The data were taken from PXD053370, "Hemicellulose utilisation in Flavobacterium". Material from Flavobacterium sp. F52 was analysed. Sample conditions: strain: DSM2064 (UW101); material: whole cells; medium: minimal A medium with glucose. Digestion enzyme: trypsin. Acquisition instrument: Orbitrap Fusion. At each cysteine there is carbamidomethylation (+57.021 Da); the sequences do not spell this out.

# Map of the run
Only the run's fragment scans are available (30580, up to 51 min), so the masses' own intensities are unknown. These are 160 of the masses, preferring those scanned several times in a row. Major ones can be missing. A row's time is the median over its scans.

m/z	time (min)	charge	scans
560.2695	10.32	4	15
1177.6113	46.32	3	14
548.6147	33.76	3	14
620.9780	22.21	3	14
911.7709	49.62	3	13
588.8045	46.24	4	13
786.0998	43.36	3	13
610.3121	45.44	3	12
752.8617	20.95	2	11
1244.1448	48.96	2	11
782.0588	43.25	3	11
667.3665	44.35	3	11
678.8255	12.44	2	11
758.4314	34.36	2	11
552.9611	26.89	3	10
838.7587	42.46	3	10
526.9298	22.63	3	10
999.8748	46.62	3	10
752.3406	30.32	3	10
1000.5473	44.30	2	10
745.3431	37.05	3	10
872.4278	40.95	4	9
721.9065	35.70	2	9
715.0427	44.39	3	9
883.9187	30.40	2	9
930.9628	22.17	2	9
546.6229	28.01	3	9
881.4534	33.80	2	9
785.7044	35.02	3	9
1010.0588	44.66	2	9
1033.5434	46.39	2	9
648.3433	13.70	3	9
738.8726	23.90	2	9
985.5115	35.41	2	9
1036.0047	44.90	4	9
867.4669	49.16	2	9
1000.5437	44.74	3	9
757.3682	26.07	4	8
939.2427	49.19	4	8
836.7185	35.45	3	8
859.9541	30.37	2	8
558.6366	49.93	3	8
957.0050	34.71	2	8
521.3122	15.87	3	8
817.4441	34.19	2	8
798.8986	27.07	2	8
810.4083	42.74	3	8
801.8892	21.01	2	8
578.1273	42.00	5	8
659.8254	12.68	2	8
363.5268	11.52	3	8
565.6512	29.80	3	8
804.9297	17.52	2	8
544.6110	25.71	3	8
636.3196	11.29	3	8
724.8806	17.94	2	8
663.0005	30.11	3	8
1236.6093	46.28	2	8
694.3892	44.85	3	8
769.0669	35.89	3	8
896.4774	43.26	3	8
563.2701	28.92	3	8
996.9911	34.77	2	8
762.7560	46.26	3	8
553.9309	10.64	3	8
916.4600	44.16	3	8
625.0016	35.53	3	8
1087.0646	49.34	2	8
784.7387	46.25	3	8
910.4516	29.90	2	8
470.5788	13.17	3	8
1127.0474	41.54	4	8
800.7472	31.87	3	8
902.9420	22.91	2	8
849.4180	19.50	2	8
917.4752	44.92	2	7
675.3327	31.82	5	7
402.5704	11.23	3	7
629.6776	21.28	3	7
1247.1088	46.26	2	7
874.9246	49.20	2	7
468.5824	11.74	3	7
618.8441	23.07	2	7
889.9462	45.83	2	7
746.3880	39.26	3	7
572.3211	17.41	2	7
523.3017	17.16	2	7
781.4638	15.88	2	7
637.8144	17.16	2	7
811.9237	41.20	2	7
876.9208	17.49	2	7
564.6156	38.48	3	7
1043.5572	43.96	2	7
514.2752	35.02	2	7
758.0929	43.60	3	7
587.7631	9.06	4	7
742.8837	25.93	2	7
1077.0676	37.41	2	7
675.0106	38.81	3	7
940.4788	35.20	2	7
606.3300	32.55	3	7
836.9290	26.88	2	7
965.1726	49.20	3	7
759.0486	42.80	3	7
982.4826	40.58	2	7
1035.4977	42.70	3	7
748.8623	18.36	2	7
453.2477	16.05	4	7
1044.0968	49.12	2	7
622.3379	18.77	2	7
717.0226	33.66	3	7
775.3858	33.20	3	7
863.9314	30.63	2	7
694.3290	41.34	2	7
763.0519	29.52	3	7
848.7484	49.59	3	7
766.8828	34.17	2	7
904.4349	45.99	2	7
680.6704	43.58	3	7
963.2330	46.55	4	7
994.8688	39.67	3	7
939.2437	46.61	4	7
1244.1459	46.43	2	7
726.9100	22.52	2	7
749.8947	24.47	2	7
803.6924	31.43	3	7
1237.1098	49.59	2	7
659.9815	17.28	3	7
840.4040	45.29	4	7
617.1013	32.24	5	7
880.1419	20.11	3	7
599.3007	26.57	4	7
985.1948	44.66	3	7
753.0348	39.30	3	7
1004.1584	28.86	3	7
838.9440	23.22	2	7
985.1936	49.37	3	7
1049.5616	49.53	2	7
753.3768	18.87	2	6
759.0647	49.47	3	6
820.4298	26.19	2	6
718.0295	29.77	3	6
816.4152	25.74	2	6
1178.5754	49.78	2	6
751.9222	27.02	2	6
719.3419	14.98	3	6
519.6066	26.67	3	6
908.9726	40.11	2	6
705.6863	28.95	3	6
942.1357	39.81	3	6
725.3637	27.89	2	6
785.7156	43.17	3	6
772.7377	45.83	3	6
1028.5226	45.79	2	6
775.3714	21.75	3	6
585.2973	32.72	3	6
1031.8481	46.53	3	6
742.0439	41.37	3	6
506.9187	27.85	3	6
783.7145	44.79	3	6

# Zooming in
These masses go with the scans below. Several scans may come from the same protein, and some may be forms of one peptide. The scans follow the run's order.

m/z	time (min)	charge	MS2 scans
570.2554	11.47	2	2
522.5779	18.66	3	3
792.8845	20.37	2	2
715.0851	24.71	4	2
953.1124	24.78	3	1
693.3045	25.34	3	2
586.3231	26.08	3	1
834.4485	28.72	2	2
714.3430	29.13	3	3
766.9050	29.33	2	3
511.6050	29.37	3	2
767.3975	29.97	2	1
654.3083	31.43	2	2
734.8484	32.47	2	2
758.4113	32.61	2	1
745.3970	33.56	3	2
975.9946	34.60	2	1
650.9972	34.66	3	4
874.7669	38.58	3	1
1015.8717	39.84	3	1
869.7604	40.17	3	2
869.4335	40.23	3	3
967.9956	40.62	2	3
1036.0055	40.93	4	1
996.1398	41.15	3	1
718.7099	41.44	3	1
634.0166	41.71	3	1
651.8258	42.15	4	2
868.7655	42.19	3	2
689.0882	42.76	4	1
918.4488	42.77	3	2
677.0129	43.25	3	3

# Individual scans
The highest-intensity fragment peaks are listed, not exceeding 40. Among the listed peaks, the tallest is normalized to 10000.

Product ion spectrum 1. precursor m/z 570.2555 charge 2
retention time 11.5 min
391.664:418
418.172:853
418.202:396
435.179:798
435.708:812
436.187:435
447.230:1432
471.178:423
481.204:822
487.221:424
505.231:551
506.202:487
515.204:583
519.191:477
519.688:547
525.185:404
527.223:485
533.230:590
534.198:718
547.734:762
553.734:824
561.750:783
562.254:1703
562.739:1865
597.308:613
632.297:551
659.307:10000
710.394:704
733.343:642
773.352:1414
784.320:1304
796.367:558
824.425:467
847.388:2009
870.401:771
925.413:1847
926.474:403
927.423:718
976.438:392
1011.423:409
Possible sequences:
  YENTVDNER	90%
Assignments:
418.202	y3
533.230	y4
632.297	y5
733.343	y6
847.388	y7
976.438	y8

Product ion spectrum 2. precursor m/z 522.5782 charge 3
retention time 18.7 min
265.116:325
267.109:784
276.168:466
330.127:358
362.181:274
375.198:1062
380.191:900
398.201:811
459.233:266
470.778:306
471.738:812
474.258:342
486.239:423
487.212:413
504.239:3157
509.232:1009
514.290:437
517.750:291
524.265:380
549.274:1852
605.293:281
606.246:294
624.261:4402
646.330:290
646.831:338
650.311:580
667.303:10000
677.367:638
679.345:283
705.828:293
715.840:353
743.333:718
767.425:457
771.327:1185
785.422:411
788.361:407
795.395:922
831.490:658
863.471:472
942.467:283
Possible sequences:
  HEIEDFKYEAER	99%
Assignments:
267.109	b2
276.168	int(FK)
330.127	int(EAE)
362.181	b3-H2O
375.198	y3
380.191	b3
398.201	y6++
471.738	y7++
487.212	y4-NH3
504.239	y4
509.232	b4
606.246	b5-H2O
624.261	b5
650.311	y10++
667.303	y5
705.828	y11-H2O++
743.333	a6
771.327	b6
795.395	y6
942.467	y7

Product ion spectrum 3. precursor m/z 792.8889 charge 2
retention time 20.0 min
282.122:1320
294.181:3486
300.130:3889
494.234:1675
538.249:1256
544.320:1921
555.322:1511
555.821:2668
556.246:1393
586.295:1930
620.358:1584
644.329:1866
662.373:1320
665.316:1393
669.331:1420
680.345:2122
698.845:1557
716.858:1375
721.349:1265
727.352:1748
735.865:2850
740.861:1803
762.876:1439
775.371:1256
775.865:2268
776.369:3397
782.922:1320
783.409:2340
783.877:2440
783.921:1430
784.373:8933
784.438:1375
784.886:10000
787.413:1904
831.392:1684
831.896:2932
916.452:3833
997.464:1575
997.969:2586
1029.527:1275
Possible sequences:
  NGQQQIENEHIFK	50%
  NGQQQLENEHIFK	50%
These differ only by I and L, which have the same mass.
Assignments, assuming the first:
282.122	b3-H2O
294.181	y2
300.130	b3
494.234	int(NEHI)
544.320	y4
556.246	b5
669.331	b6
698.845	y11-NH3++
727.352	y12-NH3++
735.865	y12++
783.877	precursor-H2O++
784.373	precursor-NH3++
787.413	y6
916.452	y7
1029.527	y8

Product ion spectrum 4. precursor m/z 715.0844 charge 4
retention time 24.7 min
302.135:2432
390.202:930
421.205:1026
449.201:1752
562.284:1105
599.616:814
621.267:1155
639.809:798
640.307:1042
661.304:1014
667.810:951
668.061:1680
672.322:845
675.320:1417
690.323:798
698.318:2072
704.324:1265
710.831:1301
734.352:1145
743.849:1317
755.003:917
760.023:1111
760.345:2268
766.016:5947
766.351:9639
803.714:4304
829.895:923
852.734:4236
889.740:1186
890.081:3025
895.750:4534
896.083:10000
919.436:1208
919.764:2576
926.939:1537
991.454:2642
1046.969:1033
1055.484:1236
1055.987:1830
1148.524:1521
Possible sequences:
  TAEFLWQEGHTAHATKDEAIEESEK	99%
Assignments:
302.135	b3
390.202	int(EFL)
421.205	a4
449.201	b4
562.284	b5
621.267	y5
639.809	y11++
640.307	y11++ 13C
661.304	y18+++
675.320	y12++
710.831	precursor-NH3++++
734.352	y6
743.849	y13++
766.016	y20+++
766.351	y20+++ 13C
803.714	y21+++
829.895	y15++
852.734	y22+++
895.750	y23+++
896.083	y23+++ 13C
919.436	y24+++
919.764	y24+++ 13C
926.939	y17++
991.454	y18++
1046.969	y19-NH3++
1055.484	y19++
1055.987	y19++ 13C
1148.524	y20++

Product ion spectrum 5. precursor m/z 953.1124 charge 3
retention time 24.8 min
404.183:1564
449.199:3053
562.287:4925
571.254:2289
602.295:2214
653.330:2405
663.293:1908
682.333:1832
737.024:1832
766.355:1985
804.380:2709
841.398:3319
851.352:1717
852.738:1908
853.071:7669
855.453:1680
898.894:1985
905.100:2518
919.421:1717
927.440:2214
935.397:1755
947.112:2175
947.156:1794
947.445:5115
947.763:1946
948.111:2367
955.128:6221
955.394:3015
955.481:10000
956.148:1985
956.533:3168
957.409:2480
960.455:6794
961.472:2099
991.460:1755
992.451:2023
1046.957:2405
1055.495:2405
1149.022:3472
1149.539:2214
The same neutral mass as scan 4, at another charge and at about the same time. The peaks in common include scan 4's b4, b5, y18++, y19++ and y22+++.
Possible sequences:
  TAEFLWQEGHTAHATKDEAIEESEK	60%
Assignments:
449.199	b4
562.287	b5
852.738	y22+++
947.112	precursor-H2O+++
947.445	precursor-NH3+++
991.460	y18++
1046.957	y19-NH3++
1055.495	y19++

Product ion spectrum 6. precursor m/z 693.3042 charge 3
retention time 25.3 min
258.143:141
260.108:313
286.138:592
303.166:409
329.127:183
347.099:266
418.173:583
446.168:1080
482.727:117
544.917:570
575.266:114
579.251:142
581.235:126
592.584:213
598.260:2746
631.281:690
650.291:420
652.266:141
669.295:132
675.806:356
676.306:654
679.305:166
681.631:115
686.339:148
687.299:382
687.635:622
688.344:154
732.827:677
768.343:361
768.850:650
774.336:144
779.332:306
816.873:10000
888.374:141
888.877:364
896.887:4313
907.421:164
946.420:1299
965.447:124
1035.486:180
Possible sequences:
  GEVCPANWEAGKEAMSADR	99%
Assignments:
258.143	a3
286.138	b3
329.127	int(CPA)
418.173	a4
446.168	b4
482.727	y9++
579.251	y5
598.260	y16+++
631.281	y17+++
650.291	y6
669.295	int(PANWEA)
675.806	y12++
687.299	precursor-H2O+++
687.635	precursor-NH3+++
732.827	y13++
768.343	y14++
768.850	y14++ 13C
779.332	y7
816.873	y15++
888.374	y16-NH3++
896.887	y16++
907.421	y8
946.420	y17++
1035.486	y10

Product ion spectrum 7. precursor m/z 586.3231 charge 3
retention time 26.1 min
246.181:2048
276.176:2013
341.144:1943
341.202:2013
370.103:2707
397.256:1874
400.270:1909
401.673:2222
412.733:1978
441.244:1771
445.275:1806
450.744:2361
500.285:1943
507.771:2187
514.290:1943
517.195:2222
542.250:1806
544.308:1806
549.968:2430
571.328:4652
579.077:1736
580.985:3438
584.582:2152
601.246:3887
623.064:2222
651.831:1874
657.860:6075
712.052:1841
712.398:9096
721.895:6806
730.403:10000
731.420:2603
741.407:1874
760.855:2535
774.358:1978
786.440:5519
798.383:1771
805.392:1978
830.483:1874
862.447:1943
Possible sequences:
  WKQEKDIVDGIQAVK	90%
Assignments:
246.181	y2
445.275	y4
514.290	b8++
657.860	y12++
712.398	y7-H2O
721.895	y13++
730.403	y7
798.383	b6-NH3

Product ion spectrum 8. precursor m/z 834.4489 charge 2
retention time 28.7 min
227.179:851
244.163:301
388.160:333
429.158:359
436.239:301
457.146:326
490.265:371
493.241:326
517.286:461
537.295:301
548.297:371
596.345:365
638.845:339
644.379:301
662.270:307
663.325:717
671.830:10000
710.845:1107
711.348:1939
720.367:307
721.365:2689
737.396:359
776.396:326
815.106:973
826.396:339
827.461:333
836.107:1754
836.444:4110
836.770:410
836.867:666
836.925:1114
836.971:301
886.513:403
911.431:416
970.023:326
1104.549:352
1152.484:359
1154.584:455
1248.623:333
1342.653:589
Possible sequences:
  LIVPDDEEIKINNR	90%
Assignments:
644.379	y5
671.830	y11++
721.365	y12++
886.513	y7
911.431	b8
1342.653	y11

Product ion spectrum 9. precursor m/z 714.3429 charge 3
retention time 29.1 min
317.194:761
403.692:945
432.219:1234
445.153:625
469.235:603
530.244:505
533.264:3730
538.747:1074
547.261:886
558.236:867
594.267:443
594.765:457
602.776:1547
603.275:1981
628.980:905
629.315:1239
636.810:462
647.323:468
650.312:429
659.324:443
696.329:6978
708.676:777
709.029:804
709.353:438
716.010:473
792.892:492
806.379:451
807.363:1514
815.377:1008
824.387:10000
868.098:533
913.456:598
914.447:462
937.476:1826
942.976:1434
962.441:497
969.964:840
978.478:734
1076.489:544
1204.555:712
Possible sequences:
  GEEELKEFNQIQYTDAAR	99%
Assignments:
317.194	y3
403.692	y7-H2O++
432.219	y4
445.153	b4
469.235	y8++
530.244	b9-NH3++
533.264	y5
538.747	b9++
558.236	b5
594.267	b10-NH3++
594.765	b10-NH3++ 13C
602.776	b10++
603.275	b10++ 13C
650.312	b11-H2O++
659.324	b11++
696.329	y6
708.676	precursor-NH3+++
806.379	y7-H2O
807.363	y7-NH3
815.377	b7
824.387	y7
913.456	y15++
937.476	y8
962.441	b8
1076.489	b9
1204.555	b10

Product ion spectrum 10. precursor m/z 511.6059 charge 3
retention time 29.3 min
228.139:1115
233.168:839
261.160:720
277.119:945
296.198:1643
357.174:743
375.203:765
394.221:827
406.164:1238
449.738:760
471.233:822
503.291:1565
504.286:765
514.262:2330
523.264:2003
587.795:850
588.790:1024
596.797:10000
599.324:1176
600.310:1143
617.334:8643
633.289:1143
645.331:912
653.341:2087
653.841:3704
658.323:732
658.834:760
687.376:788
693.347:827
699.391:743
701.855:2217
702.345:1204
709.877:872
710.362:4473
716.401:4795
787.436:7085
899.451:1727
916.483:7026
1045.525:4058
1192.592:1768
Possible sequences:
  INIFEEAVNNNKK	99%
Assignments:
261.160	int(IF)
277.119	int(FE)
375.203	int(NIF)
394.221	y7++
449.738	y8-H2O++
503.291	y4
514.262	y9-H2O++
523.264	y9++
587.795	y10-H2O++
596.797	y10++
599.324	b5-H2O
600.310	b5-NH3
617.334	b5
653.341	y11++
701.855	y12-NH3++
710.362	y12++
716.401	y6
787.436	y7
899.451	b8-NH3
916.483	b8
1045.525	y9
1192.592	y10

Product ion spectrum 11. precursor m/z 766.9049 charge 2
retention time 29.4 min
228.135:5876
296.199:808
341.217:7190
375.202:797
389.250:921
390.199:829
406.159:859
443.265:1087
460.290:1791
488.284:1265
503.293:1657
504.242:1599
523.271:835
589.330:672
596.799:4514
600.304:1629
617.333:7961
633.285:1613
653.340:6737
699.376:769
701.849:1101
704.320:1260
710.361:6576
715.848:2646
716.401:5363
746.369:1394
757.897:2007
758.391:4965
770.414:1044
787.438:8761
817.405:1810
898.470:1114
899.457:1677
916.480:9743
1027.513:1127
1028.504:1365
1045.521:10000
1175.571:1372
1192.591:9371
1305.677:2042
The same neutral mass as scan 10, at another charge and at about the same time. Recurring here: that scan's y6, y7, y9, y9++, y10, y10++, y11++ and y12++.
Possible sequences:
  INIFEEAVNNNKK	99%
Assignments:
228.135	b2
341.217	b3
375.202	int(NIF)
389.250	y3
390.199	int(IFE)
406.159	int(FEE)
460.290	a4
488.284	b4
503.293	y4
504.242	int(NIFE)
523.271	y9++
589.330	a5
596.799	y10++
600.304	b5-NH3
617.333	b5
653.340	y11++
699.376	y6-NH3
701.849	y12-NH3++
710.361	y12++
716.401	y6
746.369	b6
757.897	precursor-H2O++
758.391	precursor-NH3++
770.414	y7-NH3
787.438	y7
817.405	b7
898.470	b8-H2O
899.457	b8-NH3
916.480	b8
1027.513	y9-H2O
1028.504	y9-NH3
1045.521	y9
1175.571	y10-NH3
1192.591	y10
1305.677	y11

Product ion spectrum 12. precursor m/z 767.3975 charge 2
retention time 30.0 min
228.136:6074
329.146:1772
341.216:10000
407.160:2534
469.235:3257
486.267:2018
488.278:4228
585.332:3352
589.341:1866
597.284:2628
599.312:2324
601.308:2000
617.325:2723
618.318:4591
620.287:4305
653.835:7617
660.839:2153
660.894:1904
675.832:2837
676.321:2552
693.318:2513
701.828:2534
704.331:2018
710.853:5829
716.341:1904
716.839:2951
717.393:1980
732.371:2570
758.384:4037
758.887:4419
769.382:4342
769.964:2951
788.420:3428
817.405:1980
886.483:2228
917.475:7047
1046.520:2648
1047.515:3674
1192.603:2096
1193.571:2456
Possible sequences:
  INIFEEAVN(deam)NNKK	45%
  INIFEEAVNNN(deam)KK	25%
  INIFEEAVNN(deam)NKK	25%
The peaks do not settle the modification site.
Assignments, assuming the first:
228.136	b2
329.146	int(VN(deam)N)
341.216	b3
486.267	y4-NH3
488.278	b4
597.284	y10++
599.312	b5-H2O
617.325	b5
618.318	y5
653.835	y11++
710.853	y12++
717.393	y6
758.384	precursor-H2O++
758.887	precursor-NH3++
788.420	y7
817.405	b7
917.475	y8
1046.520	y9
1193.571	y10

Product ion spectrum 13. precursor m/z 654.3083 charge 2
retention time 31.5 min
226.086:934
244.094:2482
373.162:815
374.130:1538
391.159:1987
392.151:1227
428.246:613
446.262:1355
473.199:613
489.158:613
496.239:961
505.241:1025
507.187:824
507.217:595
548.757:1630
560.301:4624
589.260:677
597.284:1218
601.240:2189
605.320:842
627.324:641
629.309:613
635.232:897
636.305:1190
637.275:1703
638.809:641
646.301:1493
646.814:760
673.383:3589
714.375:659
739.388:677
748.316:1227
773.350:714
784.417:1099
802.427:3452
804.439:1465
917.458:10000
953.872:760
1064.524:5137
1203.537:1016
Possible sequences:
  NEFDELNEIGK	99%
Assignments:
226.086	b2-H2O
244.094	b2
374.130	b3-NH3
391.159	b3
428.246	y4-H2O
446.262	y4
489.158	b4-NH3
560.301	y5
597.284	y10++
635.232	b5
673.383	y6
748.316	b6
784.417	y7-H2O
802.427	y7
917.458	y8
1064.524	y9

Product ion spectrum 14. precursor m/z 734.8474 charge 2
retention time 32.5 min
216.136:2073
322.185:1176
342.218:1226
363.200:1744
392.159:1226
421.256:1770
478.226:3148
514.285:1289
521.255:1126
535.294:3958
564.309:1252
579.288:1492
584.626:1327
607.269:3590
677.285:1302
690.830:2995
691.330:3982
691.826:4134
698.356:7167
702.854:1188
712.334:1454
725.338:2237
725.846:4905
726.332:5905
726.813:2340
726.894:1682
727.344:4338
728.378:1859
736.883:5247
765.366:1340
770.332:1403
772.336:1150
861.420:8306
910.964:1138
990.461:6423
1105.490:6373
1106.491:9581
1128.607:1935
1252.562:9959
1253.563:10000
Possible sequences:
  SKFDEYYNVFR as its M+1 isotope	90%
Assignments:
216.136	b2
322.185	y2
363.200	b3
421.256	y3
478.226	b4
535.294	y4
607.269	b5
690.830	y10++
691.330	y10++ 13C
691.826	y10++ 13C2
698.356	y5
725.338	precursor-H2O++
725.846	precursor-H2O++ 13C
770.332	b6
861.420	y6
990.461	y7
1105.490	y8
1106.491	y8 13C
1252.562	y9
1253.563	y9 13C

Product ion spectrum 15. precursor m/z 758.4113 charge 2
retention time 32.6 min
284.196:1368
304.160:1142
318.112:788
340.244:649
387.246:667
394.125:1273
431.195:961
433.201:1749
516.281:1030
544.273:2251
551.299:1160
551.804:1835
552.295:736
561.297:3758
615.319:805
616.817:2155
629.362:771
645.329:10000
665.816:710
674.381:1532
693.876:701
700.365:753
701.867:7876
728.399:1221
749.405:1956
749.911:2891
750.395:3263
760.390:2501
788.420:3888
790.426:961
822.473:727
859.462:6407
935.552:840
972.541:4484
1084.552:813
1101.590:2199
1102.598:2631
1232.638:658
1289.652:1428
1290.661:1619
Possible sequences:
  ILGMELANLKEER	99%
Assignments:
284.196	b3
304.160	y2
318.112	int(GME)
431.195	int(LGME)
433.201	y3
516.281	a5
544.273	b5
551.299	y9++
561.297	y4
616.817	y10++
645.329	y11++
674.381	y5
701.867	y12++
728.399	b7
749.405	precursor-H2O++
749.911	precursor-NH3++
788.420	y6
859.462	y7
972.541	y8
1084.552	y9-NH3
1101.590	y9
1102.598	y9 13C
1232.638	y10
1289.652	y11
1290.661	y11 13C

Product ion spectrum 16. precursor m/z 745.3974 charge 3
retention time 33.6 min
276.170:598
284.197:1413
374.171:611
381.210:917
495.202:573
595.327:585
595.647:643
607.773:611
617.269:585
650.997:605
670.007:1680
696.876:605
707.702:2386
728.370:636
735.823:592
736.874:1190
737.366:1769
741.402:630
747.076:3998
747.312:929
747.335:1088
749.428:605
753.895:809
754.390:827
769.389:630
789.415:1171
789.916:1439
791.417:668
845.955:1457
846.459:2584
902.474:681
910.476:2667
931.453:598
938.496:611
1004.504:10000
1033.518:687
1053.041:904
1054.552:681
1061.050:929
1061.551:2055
Against scan 15, the neutral mass is about 718.36 Da heavier. Shared peaks include that scan's b3. Shifted by that mass, divided by the ion's charge: scan 15's y9++ to 910.476 (y15++ here), y11++ to 1004.504 (y17++ here), y12++ to 1061.050 (y18++ here).
Possible sequences:
  ILGMELANLKEERNEIYAK	99%
Assignments:
284.197	b3
374.171	int(MEL)
381.210	y3
650.997	y16+++
670.007	y17+++
696.876	y11++
707.702	y18+++
753.895	y12++
754.390	y12++ 13C
789.415	y13++
789.916	y13++ 13C
845.955	y14++
846.459	y14++ 13C
910.476	y15++
938.496	b9-NH3
1004.504	y17++
1061.050	y18++
1061.551	y18++ 13C

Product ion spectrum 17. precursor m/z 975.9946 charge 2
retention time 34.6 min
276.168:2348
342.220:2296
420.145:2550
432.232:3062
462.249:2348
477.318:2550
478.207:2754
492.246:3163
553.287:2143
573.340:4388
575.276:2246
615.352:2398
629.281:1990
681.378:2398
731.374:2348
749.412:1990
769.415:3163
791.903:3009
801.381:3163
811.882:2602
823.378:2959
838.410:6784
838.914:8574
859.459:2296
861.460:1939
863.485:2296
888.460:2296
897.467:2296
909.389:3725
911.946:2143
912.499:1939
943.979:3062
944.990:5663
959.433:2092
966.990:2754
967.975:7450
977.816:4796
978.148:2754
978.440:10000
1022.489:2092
Possible sequences:
  KFPSIAVDAISEM(ox)GDNLK	90%
Assignments:
276.168	b2
573.340	b5
838.410	y16++
838.914	y16++ 13C
909.389	y8
911.946	y17++
912.499	b9-NH3
966.990	precursor-H2O++
1022.489	y9

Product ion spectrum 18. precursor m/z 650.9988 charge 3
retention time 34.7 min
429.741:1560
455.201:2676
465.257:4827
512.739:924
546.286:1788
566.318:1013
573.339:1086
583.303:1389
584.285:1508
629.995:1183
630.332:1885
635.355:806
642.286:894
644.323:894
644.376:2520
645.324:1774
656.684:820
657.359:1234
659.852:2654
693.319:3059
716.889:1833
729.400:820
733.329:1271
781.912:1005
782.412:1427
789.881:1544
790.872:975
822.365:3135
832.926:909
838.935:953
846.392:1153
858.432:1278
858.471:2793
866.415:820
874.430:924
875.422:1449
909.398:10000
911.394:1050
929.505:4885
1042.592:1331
Possible sequences:
  KFPSIAVDAISEM(ox)GDNLK	99%
Assignments:
429.741	b8++
455.201	y8++
465.257	b9++
546.286	y5
573.339	b5
583.303	int(PSIAVD)
644.376	b6
645.324	precursor-NH3+++
693.319	y6
789.881	y15++
822.365	y7
846.392	b16++
858.471	b8
909.398	y8
929.505	b9
1042.592	b10

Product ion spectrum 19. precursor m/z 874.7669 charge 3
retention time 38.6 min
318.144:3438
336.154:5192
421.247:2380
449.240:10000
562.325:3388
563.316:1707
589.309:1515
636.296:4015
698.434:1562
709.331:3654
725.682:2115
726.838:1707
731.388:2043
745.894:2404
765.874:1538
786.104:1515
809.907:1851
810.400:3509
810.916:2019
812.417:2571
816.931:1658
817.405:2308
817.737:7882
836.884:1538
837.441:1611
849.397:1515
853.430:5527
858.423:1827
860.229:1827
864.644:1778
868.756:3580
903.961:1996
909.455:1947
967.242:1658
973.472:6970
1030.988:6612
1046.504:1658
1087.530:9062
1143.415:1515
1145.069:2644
Possible sequences:
  ATYLIDETGKIFHESVNDM(ox)PLGR	90%
Assignments:
318.144	b3-H2O
336.154	b3
421.247	a4
449.240	b4
562.325	b5
589.309	y5
709.331	y12++
765.874	y13++
809.907	b14++
817.405	y21+++
853.430	b15++
858.423	y15++
868.756	precursor-H2O+++
973.472	y17++
1030.988	y18++
1087.530	y19++

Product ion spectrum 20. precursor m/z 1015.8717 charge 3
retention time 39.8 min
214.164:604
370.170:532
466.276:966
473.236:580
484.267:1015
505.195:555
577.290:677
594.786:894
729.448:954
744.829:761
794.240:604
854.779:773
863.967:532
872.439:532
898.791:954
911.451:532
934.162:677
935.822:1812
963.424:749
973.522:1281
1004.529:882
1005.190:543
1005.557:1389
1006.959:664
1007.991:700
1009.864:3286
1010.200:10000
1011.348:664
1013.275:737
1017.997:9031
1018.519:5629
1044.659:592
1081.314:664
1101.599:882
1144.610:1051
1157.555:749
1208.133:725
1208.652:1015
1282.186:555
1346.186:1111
Possible sequences:
  QLLEFQSGNSLIKEEVTREDIAEVVAK	60%
Assignments:
729.448	y7
973.522	y9
1009.864	precursor-H2O+++
1010.200	precursor-NH3+++
1208.133	y22++
1346.186	y24++

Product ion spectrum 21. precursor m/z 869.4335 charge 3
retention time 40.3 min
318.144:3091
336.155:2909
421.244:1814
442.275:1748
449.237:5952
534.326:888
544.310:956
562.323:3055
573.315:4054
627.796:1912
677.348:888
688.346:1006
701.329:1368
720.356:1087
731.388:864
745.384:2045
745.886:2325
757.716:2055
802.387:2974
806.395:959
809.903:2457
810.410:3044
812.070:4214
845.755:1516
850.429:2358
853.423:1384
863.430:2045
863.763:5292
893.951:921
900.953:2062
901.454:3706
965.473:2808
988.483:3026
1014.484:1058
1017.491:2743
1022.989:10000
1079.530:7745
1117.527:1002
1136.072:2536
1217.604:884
Compared with scan 19, the neutral mass is about 16.00 Da lighter. Recurring here: that scan's b3, b4, b5, b14++ and b15++. Shifted by that mass, divided by the ion's charge: that scan's y5 to 573.315, y12++ to 701.329, y15++ to 850.429, y17++ to 965.473, y18++ to 1022.989.
Possible sequences:
  ATYLIDETGKIFHESVNDMPLGR	99%
Assignments:
318.144	b3-H2O
336.155	b3
421.244	a4
442.275	y4
449.237	b4
534.326	a5
544.310	b5-H2O
562.323	b5
573.315	y5
627.796	y11++
677.348	b6
688.346	y6
701.329	y12++
745.384	b13++
745.886	b13++ 13C
757.716	y20+++
802.387	y7
806.395	b7
809.903	b14++
810.410	b14++ 13C
812.070	y21+++
845.755	y22+++
850.429	y15++
853.423	b15++
863.430	precursor-H2O+++
863.763	precursor-NH3+++
893.951	b16-H2O++
900.953	y16++
901.454	y8
965.473	y17++
988.483	y9
1014.484	y18-NH3++
1017.491	b18++
1022.989	y18++
1079.530	y19++
1117.527	y10
1136.072	y20++
1217.604	y21++

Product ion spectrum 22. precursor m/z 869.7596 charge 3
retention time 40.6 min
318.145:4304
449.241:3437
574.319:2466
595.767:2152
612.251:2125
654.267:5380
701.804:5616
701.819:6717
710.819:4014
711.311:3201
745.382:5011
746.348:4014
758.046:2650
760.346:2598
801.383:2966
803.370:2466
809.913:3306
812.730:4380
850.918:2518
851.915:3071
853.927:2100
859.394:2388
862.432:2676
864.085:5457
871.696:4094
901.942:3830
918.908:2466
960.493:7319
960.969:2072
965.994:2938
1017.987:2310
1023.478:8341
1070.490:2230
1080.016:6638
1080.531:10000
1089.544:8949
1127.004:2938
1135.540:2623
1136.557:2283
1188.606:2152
Relative to scan 21, this peptide measures about 0.98 Da heavier. Shared peaks include that scan's b4, b13++ and b14++. Moved by the same mass, divided by the ion's charge: that scan's b18++ to 1017.987, y7 to 803.370, y12++ to 701.819, y15++ to 850.918, y18++ to 1023.478.
Possible sequences:
  ATYLIDETGKIFHESVN(deam)DMPLGR	75%
Assignments:
318.145	b3-H2O
449.241	b4
701.819	y12++
745.382	b13++
758.046	y20+++
801.383	b14-NH3++
803.370	y7
809.913	b14++
850.918	y15++
864.085	precursor-NH3+++
1017.987	b18++
1023.478	y18++
1080.016	y19++
1136.557	y20++
1188.606	b11-NH3

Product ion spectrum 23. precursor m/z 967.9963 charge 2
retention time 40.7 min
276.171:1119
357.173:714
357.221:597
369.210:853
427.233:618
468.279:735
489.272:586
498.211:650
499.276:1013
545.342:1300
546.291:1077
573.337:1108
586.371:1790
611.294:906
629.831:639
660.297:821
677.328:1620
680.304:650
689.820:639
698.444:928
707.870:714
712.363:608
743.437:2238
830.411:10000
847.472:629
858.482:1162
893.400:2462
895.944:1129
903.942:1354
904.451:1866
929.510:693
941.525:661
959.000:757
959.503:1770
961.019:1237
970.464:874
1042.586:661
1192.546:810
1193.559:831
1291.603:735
Relative to scan 18, the neutral mass is about 16.00 Da lighter. The peaks in common include that scan's b5, b8, b9, b10 and y5. Shifted by that mass: that scan's y6 to 677.328, y8 to 893.400.
Possible sequences:
  KFPSIAVDAISEMGDNLK	99%
Assignments:
276.171	b2
357.173	int(AVDA)
369.210	int(PSIA)
468.279	int(PSIAV)
489.272	y4
545.342	a5
546.291	y5
573.337	b5
629.831	b12++
660.297	y6-NH3
677.328	y6
743.437	b7
830.411	y16++
858.482	b8
893.400	y8
903.942	y17++
904.451	y17++ 13C
929.510	b9
959.000	precursor-H2O++
959.503	precursor-NH3++
1042.586	b10
1192.546	y11
1193.559	y11 13C
1291.603	y12

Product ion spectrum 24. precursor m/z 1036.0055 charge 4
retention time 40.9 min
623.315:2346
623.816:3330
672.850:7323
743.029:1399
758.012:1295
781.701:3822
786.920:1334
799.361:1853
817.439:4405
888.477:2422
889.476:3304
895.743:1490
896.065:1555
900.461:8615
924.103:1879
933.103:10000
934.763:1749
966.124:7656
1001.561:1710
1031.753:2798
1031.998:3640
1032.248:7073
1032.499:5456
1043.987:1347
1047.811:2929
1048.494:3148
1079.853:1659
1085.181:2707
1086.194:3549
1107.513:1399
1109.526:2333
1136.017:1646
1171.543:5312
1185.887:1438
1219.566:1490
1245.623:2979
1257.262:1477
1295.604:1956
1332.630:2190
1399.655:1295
Possible sequences: unassigned

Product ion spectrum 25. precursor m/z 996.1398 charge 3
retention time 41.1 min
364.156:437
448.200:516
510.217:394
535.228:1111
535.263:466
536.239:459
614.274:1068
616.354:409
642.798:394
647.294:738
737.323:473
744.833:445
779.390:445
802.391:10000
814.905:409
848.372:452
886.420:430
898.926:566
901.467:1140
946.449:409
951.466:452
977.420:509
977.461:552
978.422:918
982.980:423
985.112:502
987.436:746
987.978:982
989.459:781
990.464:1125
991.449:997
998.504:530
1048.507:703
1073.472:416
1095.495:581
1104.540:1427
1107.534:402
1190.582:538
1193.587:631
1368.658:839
Possible sequences:
  HNVDTNVGNAGFGFGVAHWLNFSAANNR	60%
Assignments:
448.200	b4-H2O
779.390	y7
982.980	y18++
990.464	precursor-NH3+++
1104.540	b21++

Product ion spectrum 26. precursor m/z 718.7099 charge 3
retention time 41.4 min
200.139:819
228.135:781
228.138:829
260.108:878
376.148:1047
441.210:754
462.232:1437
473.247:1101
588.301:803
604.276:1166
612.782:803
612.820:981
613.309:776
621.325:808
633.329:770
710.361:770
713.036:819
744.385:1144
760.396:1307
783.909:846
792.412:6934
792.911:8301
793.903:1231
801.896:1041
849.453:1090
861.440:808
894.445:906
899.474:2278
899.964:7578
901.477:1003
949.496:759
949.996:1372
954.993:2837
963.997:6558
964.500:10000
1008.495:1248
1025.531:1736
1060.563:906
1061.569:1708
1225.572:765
Possible sequences:
  NIETIPHLEVFTAQVWEK	90%
Assignments:
200.139	a2
228.135	b2
462.232	y3
713.036	precursor-NH3+++
760.396	y6
792.412	y13++
792.911	y13++ 13C
861.440	y7
899.474	y15++
901.477	b8-NH3
954.993	y16-H2O++
963.997	y16++
964.500	y16++ 13C

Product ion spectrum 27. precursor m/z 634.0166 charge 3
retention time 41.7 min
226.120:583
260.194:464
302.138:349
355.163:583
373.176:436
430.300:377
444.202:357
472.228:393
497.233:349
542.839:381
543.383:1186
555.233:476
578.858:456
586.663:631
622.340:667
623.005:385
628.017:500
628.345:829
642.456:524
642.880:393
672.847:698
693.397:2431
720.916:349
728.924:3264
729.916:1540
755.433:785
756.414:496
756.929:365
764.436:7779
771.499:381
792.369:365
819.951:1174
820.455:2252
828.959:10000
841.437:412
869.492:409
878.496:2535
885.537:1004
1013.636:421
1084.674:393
Possible sequences:
  GSVEAATEAAKNEVLGLLK	99%
Assignments:
226.120	b3-H2O
260.194	y2
355.163	b4-H2O
373.176	b4
430.300	y4
444.202	b5
497.233	b6-H2O
542.839	y10++
543.383	y5
628.017	precursor-H2O+++
628.345	precursor-NH3+++
642.456	y6
642.880	y12++
693.397	y13++
728.924	y14++
755.433	y15-H2O++
764.436	y15++
771.499	y7
819.951	y16-H2O++
820.455	y16-NH3++
828.959	y16++
869.492	y17-H2O++
878.496	y17++
885.537	y8
1013.636	y9
1084.674	y10

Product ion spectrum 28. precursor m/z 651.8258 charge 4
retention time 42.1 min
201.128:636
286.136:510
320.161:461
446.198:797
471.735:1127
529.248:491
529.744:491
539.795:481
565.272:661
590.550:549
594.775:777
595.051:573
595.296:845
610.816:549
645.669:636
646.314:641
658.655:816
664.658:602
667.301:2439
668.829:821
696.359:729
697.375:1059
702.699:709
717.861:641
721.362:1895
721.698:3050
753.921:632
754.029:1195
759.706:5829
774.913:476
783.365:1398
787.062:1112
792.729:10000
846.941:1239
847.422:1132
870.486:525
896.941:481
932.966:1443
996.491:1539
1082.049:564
Possible sequences:
  DIVDGIQAVKHEIEDFKYEAER	90%
Assignments:
286.136	int(DGI)
471.735	y7++
529.248	y8++
529.744	y8++ 13C
565.272	y13+++
664.658	y16+++
667.301	y5
721.362	y18+++
721.698	y18+++ 13C
759.706	y19+++
783.365	y12++
792.729	y20+++
896.941	y14++
996.491	y16++

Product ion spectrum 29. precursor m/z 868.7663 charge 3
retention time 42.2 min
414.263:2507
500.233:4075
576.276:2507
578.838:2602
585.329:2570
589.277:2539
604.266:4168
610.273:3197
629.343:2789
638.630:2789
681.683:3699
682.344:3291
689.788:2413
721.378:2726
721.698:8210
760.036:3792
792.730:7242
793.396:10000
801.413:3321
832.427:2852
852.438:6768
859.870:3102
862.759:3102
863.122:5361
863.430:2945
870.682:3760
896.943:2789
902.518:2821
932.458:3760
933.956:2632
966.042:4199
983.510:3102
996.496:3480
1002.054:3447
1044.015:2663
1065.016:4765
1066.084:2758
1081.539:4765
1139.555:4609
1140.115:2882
Same neutral mass as scan 28, in a different charge state and at about the same time. The peaks in common include scan 28's y14++, y16++ and y20+++.
Possible sequences:
  DIVDGIQAVKHEIEDFKYEAER	60%
Assignments:
500.233	b5
792.730	y20+++
862.759	precursor-H2O+++
896.943	y14++
932.458	y15++
996.496	y16++
1044.015	y17-H2O++
1081.539	y18++

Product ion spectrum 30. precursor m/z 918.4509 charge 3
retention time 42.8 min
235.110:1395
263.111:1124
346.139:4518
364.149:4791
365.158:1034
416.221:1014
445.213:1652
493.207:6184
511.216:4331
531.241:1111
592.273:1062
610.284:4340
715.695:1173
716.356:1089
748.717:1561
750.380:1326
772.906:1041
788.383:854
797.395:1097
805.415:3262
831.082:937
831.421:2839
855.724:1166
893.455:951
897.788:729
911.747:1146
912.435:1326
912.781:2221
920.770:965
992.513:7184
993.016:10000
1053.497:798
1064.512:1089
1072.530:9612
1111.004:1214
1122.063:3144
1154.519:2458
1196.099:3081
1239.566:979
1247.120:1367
Possible sequences:
  DFTFVCPTELHAFQAALPEFEKR	90%
Assignments:
235.110	a2
346.139	b3-H2O
364.149	b3
493.207	b4-H2O
511.216	b4
592.273	b5-H2O
610.284	b5
788.383	y6-NH3
797.395	y20+++
805.415	y6
831.082	y21+++
912.435	precursor-H2O+++
992.513	y17++
993.016	y17++ 13C
1072.530	y18++
1122.063	y19++

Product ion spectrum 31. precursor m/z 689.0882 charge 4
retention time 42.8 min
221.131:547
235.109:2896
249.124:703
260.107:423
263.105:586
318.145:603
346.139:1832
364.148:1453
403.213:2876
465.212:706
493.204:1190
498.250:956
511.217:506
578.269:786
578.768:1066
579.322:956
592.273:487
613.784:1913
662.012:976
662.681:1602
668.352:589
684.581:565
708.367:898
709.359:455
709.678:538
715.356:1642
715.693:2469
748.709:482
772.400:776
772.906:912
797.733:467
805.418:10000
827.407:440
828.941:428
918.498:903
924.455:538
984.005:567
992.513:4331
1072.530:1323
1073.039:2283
The same neutral mass as scan 30, at another charge and at about the same time. The peaks in common include that scan's b3, b4, y6, y17++ and y18++.
Possible sequences:
  DFTFVCPTELHAFQAALPEFEKR	99%
Assignments:
235.109	a2
249.124	int(FT)
260.107	int(VC)
263.105	b2
346.139	b3-H2O
364.148	b3
403.213	y6++
493.204	b4-H2O
511.217	b4
579.322	y4
592.273	b5-H2O
662.012	y17+++
668.352	y11++
684.581	precursor-H2O++++
708.367	y5
715.356	y18+++
715.693	y18+++ 13C
772.400	y13++
772.906	y13++ 13C
805.418	y6
828.941	y14++
918.498	y7
984.005	y17-NH3++
992.513	y17++
1072.530	y18++
1073.039	y18++ 13C

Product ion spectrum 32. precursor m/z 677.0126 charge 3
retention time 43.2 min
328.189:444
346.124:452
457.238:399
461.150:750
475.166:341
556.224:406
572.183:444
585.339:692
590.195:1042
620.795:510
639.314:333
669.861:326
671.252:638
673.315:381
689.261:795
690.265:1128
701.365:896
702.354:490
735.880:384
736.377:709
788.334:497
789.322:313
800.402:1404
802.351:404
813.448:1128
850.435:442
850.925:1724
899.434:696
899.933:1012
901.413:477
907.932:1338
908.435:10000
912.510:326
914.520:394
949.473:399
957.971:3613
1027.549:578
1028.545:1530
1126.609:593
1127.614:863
Possible sequences: unknown
A peptide near this m/z would explain some peaks: IVDTEDEVVDVLDKFYK/3 at m/z 676.34, with b3 328.189, y4 585.339, b7 802.351, y6 813.448, b8 901.413, y8 1027.549, y9 1126.609

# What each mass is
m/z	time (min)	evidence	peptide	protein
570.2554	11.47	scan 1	YENTVDNER	-
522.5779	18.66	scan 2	HEIEDFKYEAER	clpB
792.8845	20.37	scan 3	NGQQQIENEHIFK (I or L uncertain)	clpB
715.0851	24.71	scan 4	TAEFLWQEGHTAHATKDEAIEESEK	-
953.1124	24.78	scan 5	TAEFLWQEGHTAHATKDEAIEESEK (uncertain)	-
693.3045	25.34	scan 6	GEVCPANWEAGKEAMSADR	Thioredoxin peroxidase (A0A444VSZ9)
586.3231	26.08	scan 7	WKQEKDIVDGIQAVK	clpB
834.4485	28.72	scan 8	LIVPDDEEIKINNR	rsmH
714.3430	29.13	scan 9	GEEELKEFNQIQYTDAAR	-
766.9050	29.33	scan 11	INIFEEAVNNNKK	Thioredoxin peroxidase (A0A444VSZ9)
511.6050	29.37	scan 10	INIFEEAVNNNKK	Thioredoxin peroxidase (A0A444VSZ9)
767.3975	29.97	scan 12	INIFEEAVN(deam)NNKK (site uncertain)	Thioredoxin peroxidase (A0A444VSZ9)
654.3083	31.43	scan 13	NEFDELNEIGK	-
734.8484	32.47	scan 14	SKFDEYYNVFR as its M+1 isotope	DUF349 domain containing protein (A0A444VTU9)
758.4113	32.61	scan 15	ILGMELANLKEER	clpB
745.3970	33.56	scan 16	ILGMELANLKEERNEIYAK	clpB
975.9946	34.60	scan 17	KFPSIAVDAISEM(ox)GDNLK	Thioredoxin peroxidase (A0A444VSZ9)
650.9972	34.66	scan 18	KFPSIAVDAISEM(ox)GDNLK	Thioredoxin peroxidase (A0A444VSZ9)
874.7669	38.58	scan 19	ATYLIDETGKIFHESVNDM(ox)PLGR	Thioredoxin peroxidase (A0A444VSZ9)
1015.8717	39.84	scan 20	QLLEFQSGNSLIKEEVTREDIAEVVAK (uncertain)	clpB, if the peptide is right
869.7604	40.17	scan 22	ATYLIDETGKIFHESVN(deam)DMPLGR (uncertain)	Thioredoxin peroxidase (A0A444VSZ9), if the peptide is right
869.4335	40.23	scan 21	ATYLIDETGKIFHESVNDMPLGR	Thioredoxin peroxidase (A0A444VSZ9)
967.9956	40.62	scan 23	KFPSIAVDAISEMGDNLK	Thioredoxin peroxidase (A0A444VSZ9)
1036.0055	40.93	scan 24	not assigned	-
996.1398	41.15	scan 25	HNVDTNVGNAGFGFGVAHWLNFSAANNR (uncertain)	-
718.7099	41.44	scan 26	NIETIPHLEVFTAQVWEK	-
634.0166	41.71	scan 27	GSVEAATEAAKNEVLGLLK	clpB
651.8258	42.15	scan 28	DIVDGIQAVKHEIEDFKYEAER	clpB
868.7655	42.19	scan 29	DIVDGIQAVKHEIEDFKYEAER (uncertain)	clpB, if the peptide is right
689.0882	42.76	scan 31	DFTFVCPTELHAFQAALPEFEKR	Thioredoxin peroxidase (A0A444VSZ9)
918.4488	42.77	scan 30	DFTFVCPTELHAFQAALPEFEKR	Thioredoxin peroxidase (A0A444VSZ9)
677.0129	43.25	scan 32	not assigned	-

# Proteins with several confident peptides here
- Scans 2, 3, 7, 15, 16, 27 and 28: 7 peptides of Chaperone protein ClpB (clpB, A0ABY0LRG0, Flavobacterium anhuiense). These scans cover residues 24-36, 438-483 and 732-750 of its 865 residues. Scans 20 and 29 may belong here too.
- Scans 6, 10, 11, 12, 17, 18, 19, 21, 23, 30 and 31: 5 peptides of Thioredoxin peroxidase (NU08_4168, A0A444VSZ9, Flavobacterium anhuiense). These scans cover residues 7-37, 46-68, 143-165 and 184-202 of its 212 residues. Scan 22 may belong here too.